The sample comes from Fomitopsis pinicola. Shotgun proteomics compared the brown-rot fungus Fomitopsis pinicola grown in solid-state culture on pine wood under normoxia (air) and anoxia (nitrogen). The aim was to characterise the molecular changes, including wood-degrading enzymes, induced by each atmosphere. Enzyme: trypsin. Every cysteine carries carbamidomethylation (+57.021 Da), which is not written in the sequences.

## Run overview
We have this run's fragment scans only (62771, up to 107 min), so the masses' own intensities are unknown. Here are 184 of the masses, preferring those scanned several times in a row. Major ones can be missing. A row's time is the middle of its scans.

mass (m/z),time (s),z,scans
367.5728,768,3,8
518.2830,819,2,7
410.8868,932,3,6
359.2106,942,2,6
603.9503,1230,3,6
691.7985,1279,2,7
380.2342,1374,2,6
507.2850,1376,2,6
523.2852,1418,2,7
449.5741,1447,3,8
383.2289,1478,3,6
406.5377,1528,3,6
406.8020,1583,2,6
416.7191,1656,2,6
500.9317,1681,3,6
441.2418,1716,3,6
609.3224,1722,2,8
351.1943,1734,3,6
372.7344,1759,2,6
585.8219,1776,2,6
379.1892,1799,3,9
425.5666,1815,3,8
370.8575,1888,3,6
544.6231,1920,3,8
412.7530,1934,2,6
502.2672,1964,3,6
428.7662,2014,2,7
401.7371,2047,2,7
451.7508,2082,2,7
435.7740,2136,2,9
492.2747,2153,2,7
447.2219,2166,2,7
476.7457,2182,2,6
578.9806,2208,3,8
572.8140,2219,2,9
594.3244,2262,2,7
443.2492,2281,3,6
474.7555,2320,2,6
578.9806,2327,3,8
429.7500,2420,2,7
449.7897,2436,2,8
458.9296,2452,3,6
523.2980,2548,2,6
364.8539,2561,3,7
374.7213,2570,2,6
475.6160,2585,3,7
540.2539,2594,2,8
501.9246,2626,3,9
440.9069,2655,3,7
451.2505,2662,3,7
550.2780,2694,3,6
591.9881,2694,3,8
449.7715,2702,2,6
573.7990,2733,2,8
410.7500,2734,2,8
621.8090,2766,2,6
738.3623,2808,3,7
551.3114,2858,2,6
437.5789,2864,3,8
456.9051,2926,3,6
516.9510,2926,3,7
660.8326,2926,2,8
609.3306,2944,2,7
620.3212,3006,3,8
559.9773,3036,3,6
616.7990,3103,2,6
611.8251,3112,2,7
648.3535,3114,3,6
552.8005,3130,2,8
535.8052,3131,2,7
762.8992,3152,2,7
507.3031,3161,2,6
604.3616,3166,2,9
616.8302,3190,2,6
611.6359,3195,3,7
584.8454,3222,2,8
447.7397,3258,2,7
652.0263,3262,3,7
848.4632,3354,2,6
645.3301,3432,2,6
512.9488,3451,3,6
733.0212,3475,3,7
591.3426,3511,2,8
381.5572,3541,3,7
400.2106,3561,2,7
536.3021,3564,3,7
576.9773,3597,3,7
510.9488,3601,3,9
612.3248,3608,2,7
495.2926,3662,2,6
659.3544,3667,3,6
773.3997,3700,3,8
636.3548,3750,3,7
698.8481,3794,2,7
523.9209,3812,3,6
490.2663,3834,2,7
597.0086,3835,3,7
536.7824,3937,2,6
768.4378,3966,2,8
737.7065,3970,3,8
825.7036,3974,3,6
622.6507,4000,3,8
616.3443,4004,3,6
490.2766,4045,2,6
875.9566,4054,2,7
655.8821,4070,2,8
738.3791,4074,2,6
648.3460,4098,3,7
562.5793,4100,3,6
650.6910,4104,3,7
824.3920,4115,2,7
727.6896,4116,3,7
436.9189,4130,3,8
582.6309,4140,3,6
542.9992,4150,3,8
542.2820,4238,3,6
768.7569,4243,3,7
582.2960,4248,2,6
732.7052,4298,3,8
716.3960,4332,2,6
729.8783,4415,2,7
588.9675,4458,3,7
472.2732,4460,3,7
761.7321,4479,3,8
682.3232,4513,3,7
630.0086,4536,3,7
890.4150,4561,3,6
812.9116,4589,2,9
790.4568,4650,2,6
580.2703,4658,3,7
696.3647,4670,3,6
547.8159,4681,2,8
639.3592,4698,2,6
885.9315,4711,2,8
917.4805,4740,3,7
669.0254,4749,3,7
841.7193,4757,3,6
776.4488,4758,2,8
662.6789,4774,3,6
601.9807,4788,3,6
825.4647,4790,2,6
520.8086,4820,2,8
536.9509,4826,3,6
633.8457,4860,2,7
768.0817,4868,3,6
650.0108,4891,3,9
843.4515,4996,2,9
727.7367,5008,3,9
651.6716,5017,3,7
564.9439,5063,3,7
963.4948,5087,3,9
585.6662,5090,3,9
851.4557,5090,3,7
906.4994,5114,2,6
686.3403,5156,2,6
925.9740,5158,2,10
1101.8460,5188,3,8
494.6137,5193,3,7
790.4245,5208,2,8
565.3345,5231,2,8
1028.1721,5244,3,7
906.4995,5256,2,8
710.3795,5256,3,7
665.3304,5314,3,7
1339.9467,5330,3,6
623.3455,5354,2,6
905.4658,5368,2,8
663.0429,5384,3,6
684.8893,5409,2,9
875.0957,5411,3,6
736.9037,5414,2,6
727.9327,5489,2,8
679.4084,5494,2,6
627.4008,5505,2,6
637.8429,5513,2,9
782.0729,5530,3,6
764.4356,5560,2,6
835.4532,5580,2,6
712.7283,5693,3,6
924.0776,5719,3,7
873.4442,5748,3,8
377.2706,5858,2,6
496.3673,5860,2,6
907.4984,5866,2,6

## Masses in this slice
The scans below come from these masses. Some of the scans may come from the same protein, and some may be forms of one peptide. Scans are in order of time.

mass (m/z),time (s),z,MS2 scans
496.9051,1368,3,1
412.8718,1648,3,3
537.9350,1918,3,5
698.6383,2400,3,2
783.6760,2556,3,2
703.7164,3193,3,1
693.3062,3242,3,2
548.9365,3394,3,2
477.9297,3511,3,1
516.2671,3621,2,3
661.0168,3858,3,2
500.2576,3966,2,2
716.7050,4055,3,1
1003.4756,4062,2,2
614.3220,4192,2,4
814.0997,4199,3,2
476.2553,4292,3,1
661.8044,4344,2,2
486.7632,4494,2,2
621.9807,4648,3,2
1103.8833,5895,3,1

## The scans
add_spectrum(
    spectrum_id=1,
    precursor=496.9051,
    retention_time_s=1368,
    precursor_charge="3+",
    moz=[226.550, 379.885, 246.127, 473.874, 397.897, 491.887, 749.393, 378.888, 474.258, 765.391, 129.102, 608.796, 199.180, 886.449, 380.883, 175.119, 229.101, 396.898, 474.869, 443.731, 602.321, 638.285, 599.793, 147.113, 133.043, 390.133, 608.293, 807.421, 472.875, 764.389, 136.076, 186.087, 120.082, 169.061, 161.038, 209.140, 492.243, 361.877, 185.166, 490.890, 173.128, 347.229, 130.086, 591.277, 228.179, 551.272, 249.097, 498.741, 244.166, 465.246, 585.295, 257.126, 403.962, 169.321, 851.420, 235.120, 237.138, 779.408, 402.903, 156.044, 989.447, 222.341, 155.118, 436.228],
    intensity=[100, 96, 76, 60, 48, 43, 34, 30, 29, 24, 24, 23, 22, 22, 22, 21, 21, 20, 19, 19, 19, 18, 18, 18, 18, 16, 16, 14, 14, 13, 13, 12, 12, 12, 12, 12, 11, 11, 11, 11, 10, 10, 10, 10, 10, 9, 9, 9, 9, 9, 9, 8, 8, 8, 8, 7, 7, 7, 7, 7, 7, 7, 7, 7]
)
Best candidate: CINSQHFQVAER
ID confidence: almost certain, 99%
Not ruled out: -
Peak assignments:
imm F 120.082
a1 133.043
y1 175.119
a2 246.127
y7++ 443.731
y4 474.258
parent-H2O+++ 490.890
y8-H2O++ 498.741
y9++ 551.272
y5-NH3 585.295
y10-NH3++ 599.793
y5 602.321
y10++ 608.293
y10++ isotope 608.796
y6 749.393
y7 886.449

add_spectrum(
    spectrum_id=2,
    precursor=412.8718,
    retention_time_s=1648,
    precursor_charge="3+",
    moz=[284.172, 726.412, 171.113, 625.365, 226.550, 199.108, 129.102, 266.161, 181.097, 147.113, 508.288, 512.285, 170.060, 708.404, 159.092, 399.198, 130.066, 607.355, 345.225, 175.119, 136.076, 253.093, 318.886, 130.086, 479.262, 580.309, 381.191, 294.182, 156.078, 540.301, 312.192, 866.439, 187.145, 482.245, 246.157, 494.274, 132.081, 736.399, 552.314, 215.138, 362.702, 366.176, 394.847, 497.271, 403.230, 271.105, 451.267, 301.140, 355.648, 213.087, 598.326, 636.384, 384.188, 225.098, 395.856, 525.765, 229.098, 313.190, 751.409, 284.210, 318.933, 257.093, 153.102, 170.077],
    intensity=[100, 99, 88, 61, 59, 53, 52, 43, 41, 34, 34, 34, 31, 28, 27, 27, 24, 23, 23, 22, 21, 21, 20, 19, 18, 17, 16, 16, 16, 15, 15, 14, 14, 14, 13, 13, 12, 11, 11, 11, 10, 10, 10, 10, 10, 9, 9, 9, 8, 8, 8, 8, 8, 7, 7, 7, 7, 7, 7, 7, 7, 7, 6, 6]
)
Best candidate: WSPDDKYVAR
ID confidence: highly likely, 90%
Not ruled out: -
Peak assignments:
imm Y 136.076
imm W 159.092
y1 175.119
y2 246.157
y3 345.225
y8++ 482.245
y4 508.288
y9++ 525.765
y5 636.384
y6 751.409
y7 866.439

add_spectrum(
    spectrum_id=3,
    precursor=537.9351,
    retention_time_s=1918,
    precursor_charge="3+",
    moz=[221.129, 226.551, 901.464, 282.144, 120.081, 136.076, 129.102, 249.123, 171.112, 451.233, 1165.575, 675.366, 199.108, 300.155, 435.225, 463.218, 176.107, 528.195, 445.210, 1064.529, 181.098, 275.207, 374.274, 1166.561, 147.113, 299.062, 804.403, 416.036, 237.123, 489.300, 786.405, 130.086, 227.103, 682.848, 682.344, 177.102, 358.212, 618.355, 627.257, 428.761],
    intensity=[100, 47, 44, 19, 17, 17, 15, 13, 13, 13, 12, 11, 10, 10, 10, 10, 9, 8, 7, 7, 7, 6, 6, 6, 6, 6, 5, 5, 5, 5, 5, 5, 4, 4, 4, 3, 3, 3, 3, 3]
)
Best candidate: TFPTTYPEGEDVKK
ID confidence: almost certain, 99%
Not ruled out: -
Peak assignments:
imm F 120.081
y1-H2O 129.102
y1-NH3 130.086
imm Y 136.076
y1 147.113
internal PT-CO 171.112
internal PT-H2O 181.098
internal PT 199.108
a2 221.129
internal PE 227.103
b2 249.123
y2 275.207
internal PTT-H2O 282.144
internal PTT 300.155
y3 374.274
y8++ 451.233
internal PTTY 463.218
y4 489.300
internal PEGED 528.195
y5 618.355
internal PEGEDV 627.257
y6 675.366
y12++ 682.344
y12++ isotope 682.848
y7-H2O 786.405
y7 804.403
y8 901.464
y9 1064.529
y10 1165.575

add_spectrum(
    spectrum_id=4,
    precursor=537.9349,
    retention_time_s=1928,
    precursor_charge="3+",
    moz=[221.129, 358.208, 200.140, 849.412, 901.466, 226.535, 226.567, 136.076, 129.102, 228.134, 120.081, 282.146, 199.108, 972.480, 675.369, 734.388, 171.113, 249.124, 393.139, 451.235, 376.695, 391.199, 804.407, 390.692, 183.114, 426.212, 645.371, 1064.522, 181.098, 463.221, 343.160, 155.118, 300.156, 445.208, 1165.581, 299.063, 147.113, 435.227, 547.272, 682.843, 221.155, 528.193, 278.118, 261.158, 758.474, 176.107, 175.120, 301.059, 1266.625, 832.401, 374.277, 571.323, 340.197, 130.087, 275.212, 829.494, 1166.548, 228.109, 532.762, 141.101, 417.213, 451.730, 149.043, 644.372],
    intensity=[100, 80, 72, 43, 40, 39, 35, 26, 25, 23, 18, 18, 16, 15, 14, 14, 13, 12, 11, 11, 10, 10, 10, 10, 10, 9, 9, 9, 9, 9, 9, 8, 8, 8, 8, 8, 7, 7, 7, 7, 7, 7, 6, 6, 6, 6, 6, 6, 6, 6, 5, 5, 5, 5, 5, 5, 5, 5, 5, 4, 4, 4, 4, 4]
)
Same precursor as scan 3 and at about the same time. Recurring here: that scan's y2, y3, y6, y7, y8, y8++, y9 and y10.
Best candidate: TFPTTYPEGEDVKK
ID confidence: almost certain, 99%
Not ruled out: -
Peak assignments:
imm F 120.081
y1-H2O 129.102
y1-NH3 130.087
imm Y 136.076
y1 147.113
a2 221.129
b2 249.124
y2 275.212
internal PTT-H2O 282.146
internal PTT 300.156
y3 374.277
y8++ 451.235
internal PTTY 463.221
internal PEGED 528.193
y9++ 532.762
y6 675.369
y7 804.407
y8 901.466
y9 1064.522
y10 1165.581
y11 1266.625
Apparently also in the isolation window: NLDYNVPGGK, charge 2, m/z 538.77; its peaks: b2 228.134, y3 261.158, b3 343.160, y4 358.208, y6 571.323, y7 734.388, y8 849.412

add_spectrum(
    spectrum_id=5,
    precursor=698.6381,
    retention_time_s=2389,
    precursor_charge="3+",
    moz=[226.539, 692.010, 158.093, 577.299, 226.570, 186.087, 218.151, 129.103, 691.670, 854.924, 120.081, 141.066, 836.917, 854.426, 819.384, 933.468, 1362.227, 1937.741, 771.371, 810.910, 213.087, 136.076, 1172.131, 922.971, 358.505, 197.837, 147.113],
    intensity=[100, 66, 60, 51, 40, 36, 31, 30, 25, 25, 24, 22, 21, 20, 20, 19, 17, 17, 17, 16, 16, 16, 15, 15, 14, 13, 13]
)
Best candidate: NANDAAFAQSAM[Oxidation]DGHPFDAK
ID confidence: highly likely, 90%
Not ruled out: -
Peak assignments:
imm F 120.081
y1-H2O 129.103
y1 147.113
a2 158.093
b2 186.087
y2 218.151
y5 577.299
y7 771.371

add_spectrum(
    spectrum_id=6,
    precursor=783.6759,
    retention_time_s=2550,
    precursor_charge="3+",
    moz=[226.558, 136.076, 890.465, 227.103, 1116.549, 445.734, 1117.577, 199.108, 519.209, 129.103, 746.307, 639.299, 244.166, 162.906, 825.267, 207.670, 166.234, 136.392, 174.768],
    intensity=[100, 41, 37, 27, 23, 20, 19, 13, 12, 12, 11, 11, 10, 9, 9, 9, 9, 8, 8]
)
Best candidate: YADM[Oxidation]DETYVEPEPEEYKPK
ID confidence: about even, 60%
Not ruled out: -
Peak assignments:
y1-H2O 129.103
imm Y 136.076
y2 244.166
y7++ 445.734
internal PEEY 519.209
y7 890.465
y9 1116.549

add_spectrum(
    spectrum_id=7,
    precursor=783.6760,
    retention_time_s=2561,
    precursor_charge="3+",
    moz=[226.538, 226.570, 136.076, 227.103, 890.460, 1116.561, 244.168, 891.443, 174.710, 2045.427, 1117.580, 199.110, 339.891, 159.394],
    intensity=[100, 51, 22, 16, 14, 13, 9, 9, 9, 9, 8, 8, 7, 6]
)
Best candidate: YADM[Oxidation]DETYVEPEPEEYKPK
ID confidence: about even, 60%
Not ruled out: -
Peak assignments:
imm Y 136.076
y2 244.168
y7 890.460
y9 1116.561

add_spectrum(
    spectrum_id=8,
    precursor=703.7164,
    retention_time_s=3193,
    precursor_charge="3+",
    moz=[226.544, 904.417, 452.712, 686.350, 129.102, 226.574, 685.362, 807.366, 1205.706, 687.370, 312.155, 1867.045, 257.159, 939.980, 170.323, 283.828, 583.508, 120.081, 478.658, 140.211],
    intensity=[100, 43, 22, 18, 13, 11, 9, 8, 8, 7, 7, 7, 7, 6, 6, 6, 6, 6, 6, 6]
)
Best candidate: KGAPIKPVDISVPWNDSTGK
ID confidence: about even, 60%
Not ruled out: -
Peak assignments:
b3-H2O++ 120.081
y1-H2O 129.102
b3 257.159
internal PVD 312.155
y8++ 452.712
y7 807.366
y8 904.417
b12 1205.706

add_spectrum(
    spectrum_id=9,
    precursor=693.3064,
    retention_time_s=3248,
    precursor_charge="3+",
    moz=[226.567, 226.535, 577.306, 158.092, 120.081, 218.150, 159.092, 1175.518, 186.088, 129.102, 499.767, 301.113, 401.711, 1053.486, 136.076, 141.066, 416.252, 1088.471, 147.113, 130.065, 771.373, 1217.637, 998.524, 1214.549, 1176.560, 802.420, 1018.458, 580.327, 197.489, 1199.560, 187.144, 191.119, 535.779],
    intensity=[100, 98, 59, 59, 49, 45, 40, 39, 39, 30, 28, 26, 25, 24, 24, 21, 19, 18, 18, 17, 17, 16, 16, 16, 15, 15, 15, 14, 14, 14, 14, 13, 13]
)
Against scan 5, the neutral mass is about 16.00 Da lighter. Shared peaks include scan 5's b2, y1, y2, y5 and y7.
Best candidate: NANDAAFAQSAMDGHPFDAK
ID confidence: highly likely, 90%
Not ruled out: -
Peak assignments:
imm F 120.081
y1-H2O 129.102
y1 147.113
a2 158.092
b2 186.088
y2 218.150
internal AND 301.113
y5 577.306
y7 771.373
y10 1088.471
y11 1175.518

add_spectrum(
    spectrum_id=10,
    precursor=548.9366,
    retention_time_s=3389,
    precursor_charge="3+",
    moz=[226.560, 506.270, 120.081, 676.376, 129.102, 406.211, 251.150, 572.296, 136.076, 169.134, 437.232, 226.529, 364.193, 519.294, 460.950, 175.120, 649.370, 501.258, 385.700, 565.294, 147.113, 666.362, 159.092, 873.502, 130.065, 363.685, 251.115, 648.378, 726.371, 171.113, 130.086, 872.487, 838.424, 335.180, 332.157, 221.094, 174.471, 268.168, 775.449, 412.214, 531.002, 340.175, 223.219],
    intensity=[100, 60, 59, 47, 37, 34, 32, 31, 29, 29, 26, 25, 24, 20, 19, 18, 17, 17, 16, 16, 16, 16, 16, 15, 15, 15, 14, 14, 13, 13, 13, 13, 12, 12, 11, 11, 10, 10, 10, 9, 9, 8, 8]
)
Best candidate: LHWQNQGDFLCVK
ID confidence: almost certain, 99%
Not ruled out: -
Peak assignments:
imm F 120.081
y1-H2O 129.102
y1-NH3 130.086
y1 147.113
imm W 159.092
b2 251.150
b5++ 340.175
y3 406.211
b3 437.232
y4 519.294
b4 565.294
y5 666.362
y7 838.424

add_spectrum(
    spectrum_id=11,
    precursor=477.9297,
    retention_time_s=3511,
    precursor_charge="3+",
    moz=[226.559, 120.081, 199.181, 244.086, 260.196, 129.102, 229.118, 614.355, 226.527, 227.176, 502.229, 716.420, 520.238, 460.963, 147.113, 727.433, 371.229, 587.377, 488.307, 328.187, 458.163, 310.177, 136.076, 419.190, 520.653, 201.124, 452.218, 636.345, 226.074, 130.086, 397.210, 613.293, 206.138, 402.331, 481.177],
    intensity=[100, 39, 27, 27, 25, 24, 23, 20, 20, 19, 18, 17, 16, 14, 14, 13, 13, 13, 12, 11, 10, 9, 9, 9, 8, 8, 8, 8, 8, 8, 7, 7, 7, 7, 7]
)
Best candidate: EKDFPVEVVELK
ID confidence: almost certain, 99%
Not ruled out: -
Peak assignments:
imm F 120.081
y1-H2O 129.102
y1-NH3 130.086
y1 147.113
y2 260.196
internal VEV-H2O 310.177
internal VEV 328.187
y3-H2O 371.229
y4 488.307
b4-H2O 502.229
b4 520.238
y5 587.377
y6 716.420

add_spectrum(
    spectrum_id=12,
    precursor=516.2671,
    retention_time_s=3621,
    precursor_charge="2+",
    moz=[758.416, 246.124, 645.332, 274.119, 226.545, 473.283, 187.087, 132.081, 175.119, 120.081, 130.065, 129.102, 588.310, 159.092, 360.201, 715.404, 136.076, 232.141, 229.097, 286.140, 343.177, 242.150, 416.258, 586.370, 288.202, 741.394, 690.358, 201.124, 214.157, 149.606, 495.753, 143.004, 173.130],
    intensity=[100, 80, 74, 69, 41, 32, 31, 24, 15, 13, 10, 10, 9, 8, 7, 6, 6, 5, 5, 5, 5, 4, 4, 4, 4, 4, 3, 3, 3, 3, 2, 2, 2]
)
Best candidate: SWLGDLQGR
ID confidence: almost certain, 99%
Not ruled out: -
Peak assignments:
imm W 159.092
y1 175.119
internal LQ-CO 214.157
y2 232.141
internal LQ 242.150
a2 246.124
b2 274.119
internal LGD 286.140
y3-NH3 343.177
y3 360.201
y4 473.283
y5 588.310
y6 645.332
y7-NH3 741.394
y7 758.416

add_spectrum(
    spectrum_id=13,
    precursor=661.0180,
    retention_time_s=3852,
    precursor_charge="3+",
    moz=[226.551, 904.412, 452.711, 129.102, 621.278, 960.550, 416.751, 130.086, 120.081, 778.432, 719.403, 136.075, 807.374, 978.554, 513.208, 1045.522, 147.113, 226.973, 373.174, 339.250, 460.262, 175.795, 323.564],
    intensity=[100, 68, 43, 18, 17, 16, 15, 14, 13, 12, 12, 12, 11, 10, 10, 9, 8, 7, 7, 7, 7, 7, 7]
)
Best candidate: GAPIKPVDISVPWNDSTGK
ID confidence: highly likely, 90%
Not ruled out: -
Peak assignments:
y1-H2O 129.102
y1-NH3 130.086
y1 147.113
y8++ 452.711
internal PWND 513.208
y6 621.278
b8 778.432
y7 807.374
y8 904.412
b10-H2O 960.550
b10 978.554

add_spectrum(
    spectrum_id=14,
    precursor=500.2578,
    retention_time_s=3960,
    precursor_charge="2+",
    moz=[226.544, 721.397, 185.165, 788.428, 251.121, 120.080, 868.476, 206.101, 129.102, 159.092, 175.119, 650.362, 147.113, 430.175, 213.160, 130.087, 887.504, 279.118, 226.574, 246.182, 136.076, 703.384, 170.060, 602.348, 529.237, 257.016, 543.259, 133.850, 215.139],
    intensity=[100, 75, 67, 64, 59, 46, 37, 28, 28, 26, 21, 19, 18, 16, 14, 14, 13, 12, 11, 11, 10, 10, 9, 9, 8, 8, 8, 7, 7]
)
Best candidate: MFATNLFR
ID confidence: almost certain, 99%
Not ruled out: -
Peak assignments:
imm F 120.080
y1 175.119
a2 251.121
b2 279.118
y5 650.362
y6-H2O 703.384
y6 721.397
y7 868.476

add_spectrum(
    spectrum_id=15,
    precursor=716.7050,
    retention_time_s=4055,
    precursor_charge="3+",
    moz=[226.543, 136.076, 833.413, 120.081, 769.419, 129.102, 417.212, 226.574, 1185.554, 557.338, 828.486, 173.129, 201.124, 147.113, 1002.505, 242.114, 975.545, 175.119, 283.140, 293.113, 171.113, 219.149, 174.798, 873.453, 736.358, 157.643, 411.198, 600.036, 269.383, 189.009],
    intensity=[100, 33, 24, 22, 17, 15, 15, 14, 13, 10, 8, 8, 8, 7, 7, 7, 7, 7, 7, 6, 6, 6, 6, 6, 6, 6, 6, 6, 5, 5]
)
Best candidate: VTPGQQISVYELPSM[Oxidation]GLQGK
ID confidence: about even, 60%
Not ruled out: -
Peak assignments:
y1-H2O 129.102
imm Y 136.076
y1 147.113
a2 173.129
b2 201.124
internal PGQ 283.140
internal PGQQ 411.198
y8++ 417.212
y7 736.358
y8-CH4SO 769.419
y8 833.413

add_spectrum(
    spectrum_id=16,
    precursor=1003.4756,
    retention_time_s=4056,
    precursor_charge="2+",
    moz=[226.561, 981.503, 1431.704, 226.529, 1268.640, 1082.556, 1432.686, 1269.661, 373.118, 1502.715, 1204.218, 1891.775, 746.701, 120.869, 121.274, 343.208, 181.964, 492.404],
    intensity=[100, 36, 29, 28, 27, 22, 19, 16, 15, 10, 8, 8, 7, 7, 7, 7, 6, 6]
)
Best candidate: ENM[Oxidation]LAYWTPEVANQPAR
ID confidence: highly likely, 90%
Not ruled out: -
Peak assignments:
y3 343.208
b3-H2O 373.118
y9 981.503
y10 1082.556
y11 1268.640
y12 1431.704
y13 1502.715

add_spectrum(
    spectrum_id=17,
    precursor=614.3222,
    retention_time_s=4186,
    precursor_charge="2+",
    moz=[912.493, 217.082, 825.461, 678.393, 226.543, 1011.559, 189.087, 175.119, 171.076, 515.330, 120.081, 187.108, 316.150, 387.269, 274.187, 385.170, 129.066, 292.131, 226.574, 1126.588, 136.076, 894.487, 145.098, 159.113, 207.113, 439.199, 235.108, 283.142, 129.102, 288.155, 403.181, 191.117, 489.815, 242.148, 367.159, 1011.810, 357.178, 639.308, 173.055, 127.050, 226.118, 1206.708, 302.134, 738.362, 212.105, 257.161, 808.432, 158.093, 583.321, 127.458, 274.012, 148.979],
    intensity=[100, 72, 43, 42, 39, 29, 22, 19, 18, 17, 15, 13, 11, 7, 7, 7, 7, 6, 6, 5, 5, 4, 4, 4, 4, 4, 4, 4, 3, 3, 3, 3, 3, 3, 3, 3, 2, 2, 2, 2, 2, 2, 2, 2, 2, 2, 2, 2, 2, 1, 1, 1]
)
Best candidate: TDVSFYQLVR
ID confidence: almost certain, 99%
Not ruled out: -
Peak assignments:
imm F 120.081
imm Y 136.076
y1-NH3 158.093
internal VS-CO 159.113
y1 175.119
internal VS 187.108
a2 189.087
internal SF-CO 207.113
b2 217.082
internal SF 235.108
internal QL 242.148
y2-NH3 257.161
y2 274.187
a3 288.155
internal YQ 292.131
internal DVS 302.134
b3 316.150
b4-H2O 385.170
y3 387.269
b4 403.181
internal FYQ 439.199
y4 515.330
y5 678.393
y6-NH3 808.432
y6 825.461
y7-H2O 894.487
y7 912.493
y8 1011.559
y9 1126.588

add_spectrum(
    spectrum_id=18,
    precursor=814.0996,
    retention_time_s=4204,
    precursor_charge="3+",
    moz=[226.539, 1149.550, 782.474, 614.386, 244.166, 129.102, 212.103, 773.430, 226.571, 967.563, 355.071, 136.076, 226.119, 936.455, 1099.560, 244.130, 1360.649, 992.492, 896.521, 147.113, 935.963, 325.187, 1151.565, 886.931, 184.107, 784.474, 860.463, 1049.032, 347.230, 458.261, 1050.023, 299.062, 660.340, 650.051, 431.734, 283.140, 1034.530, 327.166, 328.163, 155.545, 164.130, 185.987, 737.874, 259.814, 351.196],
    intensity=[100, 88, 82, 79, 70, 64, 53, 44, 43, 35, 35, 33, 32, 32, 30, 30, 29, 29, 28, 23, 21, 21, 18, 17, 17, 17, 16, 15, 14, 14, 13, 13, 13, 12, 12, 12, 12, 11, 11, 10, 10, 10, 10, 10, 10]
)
Best candidate: GDRFALISSSDPNLANPAPGITVK
ID confidence: almost certain, 99%
Not ruled out: -
Peak assignments:
y1-H2O 129.102
y1 147.113
internal APG 226.119
internal ANP 283.140
internal PNL 325.187
y3 347.230
y6 614.386
b6 660.340
b7 773.430
y8 782.474
b8 860.463
y9 896.521
y10 967.563
b10 1034.530
b11 1149.550
b13 1360.649

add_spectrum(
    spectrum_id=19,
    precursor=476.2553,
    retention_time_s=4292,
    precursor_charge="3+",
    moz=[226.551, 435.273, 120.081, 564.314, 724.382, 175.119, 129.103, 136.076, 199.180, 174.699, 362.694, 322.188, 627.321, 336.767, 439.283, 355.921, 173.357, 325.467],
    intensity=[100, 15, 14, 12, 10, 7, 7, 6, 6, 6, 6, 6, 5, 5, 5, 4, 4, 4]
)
Best candidate: KSIFCNLEIFR
ID confidence: highly likely, 90%
Not ruled out: -
Peak assignments:
imm F 120.081
y1 175.119
y2 322.188
y3 435.273
y4 564.314

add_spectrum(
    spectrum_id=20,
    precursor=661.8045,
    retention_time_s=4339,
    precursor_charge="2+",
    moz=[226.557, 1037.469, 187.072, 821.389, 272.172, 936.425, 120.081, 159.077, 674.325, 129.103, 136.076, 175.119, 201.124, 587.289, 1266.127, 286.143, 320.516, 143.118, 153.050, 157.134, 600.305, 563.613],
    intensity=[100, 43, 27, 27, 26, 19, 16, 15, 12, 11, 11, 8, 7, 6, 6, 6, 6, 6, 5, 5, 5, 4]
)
Best candidate: DAVTDFSWEPR
ID confidence: almost certain, 99%
Not ruled out: -
Peak assignments:
imm F 120.081
a2 159.077
y1 175.119
b2 187.072
internal VT 201.124
y2 272.172
b3 286.143
y4 587.289
y5 674.325
y6 821.389
y7 936.425
y8 1037.469

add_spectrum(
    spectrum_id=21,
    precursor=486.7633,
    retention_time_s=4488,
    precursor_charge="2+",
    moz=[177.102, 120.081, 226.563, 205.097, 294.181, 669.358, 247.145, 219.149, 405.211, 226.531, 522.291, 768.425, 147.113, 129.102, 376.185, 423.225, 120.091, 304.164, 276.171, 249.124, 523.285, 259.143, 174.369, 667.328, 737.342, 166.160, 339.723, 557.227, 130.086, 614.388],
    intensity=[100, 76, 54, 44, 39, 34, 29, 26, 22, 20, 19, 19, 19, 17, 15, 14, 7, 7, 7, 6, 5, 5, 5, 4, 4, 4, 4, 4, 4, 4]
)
Best candidate: GFVFVEFK
ID confidence: almost certain, 99%
Not ruled out: -
Peak assignments:
imm F 120.081
y1-H2O 129.102
y1-NH3 130.086
y1 147.113
a2 177.102
b2 205.097
internal FV-CO 219.149
internal FV 247.145
a3 276.171
y2 294.181
b3 304.164
internal FVE 376.185
y3-H2O 405.211
y3 423.225
y4 522.291
y5 669.358
y6 768.425

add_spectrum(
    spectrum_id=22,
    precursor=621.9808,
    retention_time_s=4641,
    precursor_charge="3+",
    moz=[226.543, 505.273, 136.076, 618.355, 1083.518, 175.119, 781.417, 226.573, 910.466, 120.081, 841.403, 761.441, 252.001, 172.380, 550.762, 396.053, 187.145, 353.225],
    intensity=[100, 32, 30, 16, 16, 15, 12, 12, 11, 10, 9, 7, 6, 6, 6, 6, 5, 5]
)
Best candidate: TQTLHEMLEYITTQR
ID confidence: highly likely, 90%
Not ruled out: -
Peak assignments:
imm Y 136.076
y1 175.119
y4 505.273
y5 618.355
y6 781.417
b7 841.403
y7 910.466
b9 1083.518

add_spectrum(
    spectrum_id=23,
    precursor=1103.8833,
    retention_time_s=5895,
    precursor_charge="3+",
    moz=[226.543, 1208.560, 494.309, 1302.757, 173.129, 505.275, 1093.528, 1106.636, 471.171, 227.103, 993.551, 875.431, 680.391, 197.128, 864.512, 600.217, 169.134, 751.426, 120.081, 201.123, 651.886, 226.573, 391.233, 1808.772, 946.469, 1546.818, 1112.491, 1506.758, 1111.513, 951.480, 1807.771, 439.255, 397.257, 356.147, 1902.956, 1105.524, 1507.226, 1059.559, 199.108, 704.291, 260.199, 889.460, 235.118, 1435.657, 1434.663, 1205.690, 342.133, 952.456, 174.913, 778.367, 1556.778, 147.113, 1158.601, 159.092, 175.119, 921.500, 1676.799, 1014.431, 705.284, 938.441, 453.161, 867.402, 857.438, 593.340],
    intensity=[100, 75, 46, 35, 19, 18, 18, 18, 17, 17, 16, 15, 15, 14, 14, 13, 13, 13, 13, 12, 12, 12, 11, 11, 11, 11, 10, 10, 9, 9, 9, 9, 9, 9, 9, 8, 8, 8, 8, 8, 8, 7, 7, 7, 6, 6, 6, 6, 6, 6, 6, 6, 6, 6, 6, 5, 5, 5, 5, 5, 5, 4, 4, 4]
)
Best candidate: SIPPPVNPTGDAFDPEEDEPVLELAWPHLK
ID confidence: almost certain, 99%
Not ruled out: -
Peak assignments:
imm F 120.081
y1 147.113
imm W 159.092
a2 173.129
b2 201.123
y2 260.199
internal DPE 342.133
internal PEE 356.147
internal PPPV 391.233
y3 397.257
internal EPVL 439.255
internal DPEE 471.171
y4 494.309
internal PPPVN 505.275
internal PEEDE 600.217
y11++ 651.886
y5 680.391
y6 751.426
y7 864.512
y16++ 951.480
y8 993.551
y9 1106.636
y10 1205.690
y11 1302.757
y13 1546.818

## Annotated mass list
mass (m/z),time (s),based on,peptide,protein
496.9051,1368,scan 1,CINSQHFQVAER,Protein phosphatase 2A regulatory B subunit (S8FYH2)
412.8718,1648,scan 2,WSPDDKYVAR,PRT1
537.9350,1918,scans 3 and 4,TFPTTYPEGEDVKK,PRT1
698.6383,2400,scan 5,NANDAAFAQSAM[Oxidation]DGHPFDAK,PRT1
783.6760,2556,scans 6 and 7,YADM[Oxidation]DETYVEPEPEEYKPK (uncertain),"PRT1, if the peptide is right"
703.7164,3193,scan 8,KGAPIKPVDISVPWNDSTGK (uncertain),"PRT1, if the peptide is right"
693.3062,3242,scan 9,NANDAAFAQSAMDGHPFDAK,PRT1
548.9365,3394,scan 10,LHWQNQGDFLCVK,PRT1
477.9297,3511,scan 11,EKDFPVEVVELK,PRT1
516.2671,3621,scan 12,SWLGDLQGR,PRT1
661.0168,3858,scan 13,GAPIKPVDISVPWNDSTGK,PRT1
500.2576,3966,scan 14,MFATNLFR,Protein phosphatase 2A regulatory B subunit (S8FYH2)
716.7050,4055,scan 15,VTPGQQISVYELPSM[Oxidation]GLQGK (uncertain),"PRT1, if the peptide is right"
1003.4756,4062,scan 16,ENM[Oxidation]LAYWTPEVANQPAR,PRT1
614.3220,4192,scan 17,TDVSFYQLVR,PRT1
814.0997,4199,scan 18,GDRFALISSSDPNLANPAPGITVK,PRT1
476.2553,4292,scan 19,KSIFCNLEIFR,PRT1
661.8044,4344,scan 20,DAVTDFSWEPR,PRT1
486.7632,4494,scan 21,GFVFVEFK,PRT1
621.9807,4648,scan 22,TQTLHEMLEYITTQR,Protein phosphatase 2A regulatory B subunit (S8FYH2)
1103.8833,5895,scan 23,SIPPPVNPTGDAFDPEEDEPVLELAWPHLK,Protein phosphatase 2A regulatory B subunit (S8FYH2)

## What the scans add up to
- Scans 1, 14, 22 and 23: 4 peptides of Protein phosphatase 2A regulatory B subunit (FOMPIDRAFT_68442, S8FYH2, Fomitopsis schrenkii). These scans cover residues 67-81, 95-132 and 331-342 of its 557 residues.
- Scans 2, 3, 4, 5, 9, 10, 11, 12, 13, 16, 17, 18, 19, 20 and 21: 13 peptides of Eukaryotic translation initiation factor 3 subunit B (PRT1, S8E830, Fomitopsis schrenkii). These scans cover residues 66-84, 87-114, 151-159, 286-299, 308-317, 375-391, 416-428, 437-447 and 450-506 of its 741 residues. Scans 6, 7, 8 and 15 may belong here too.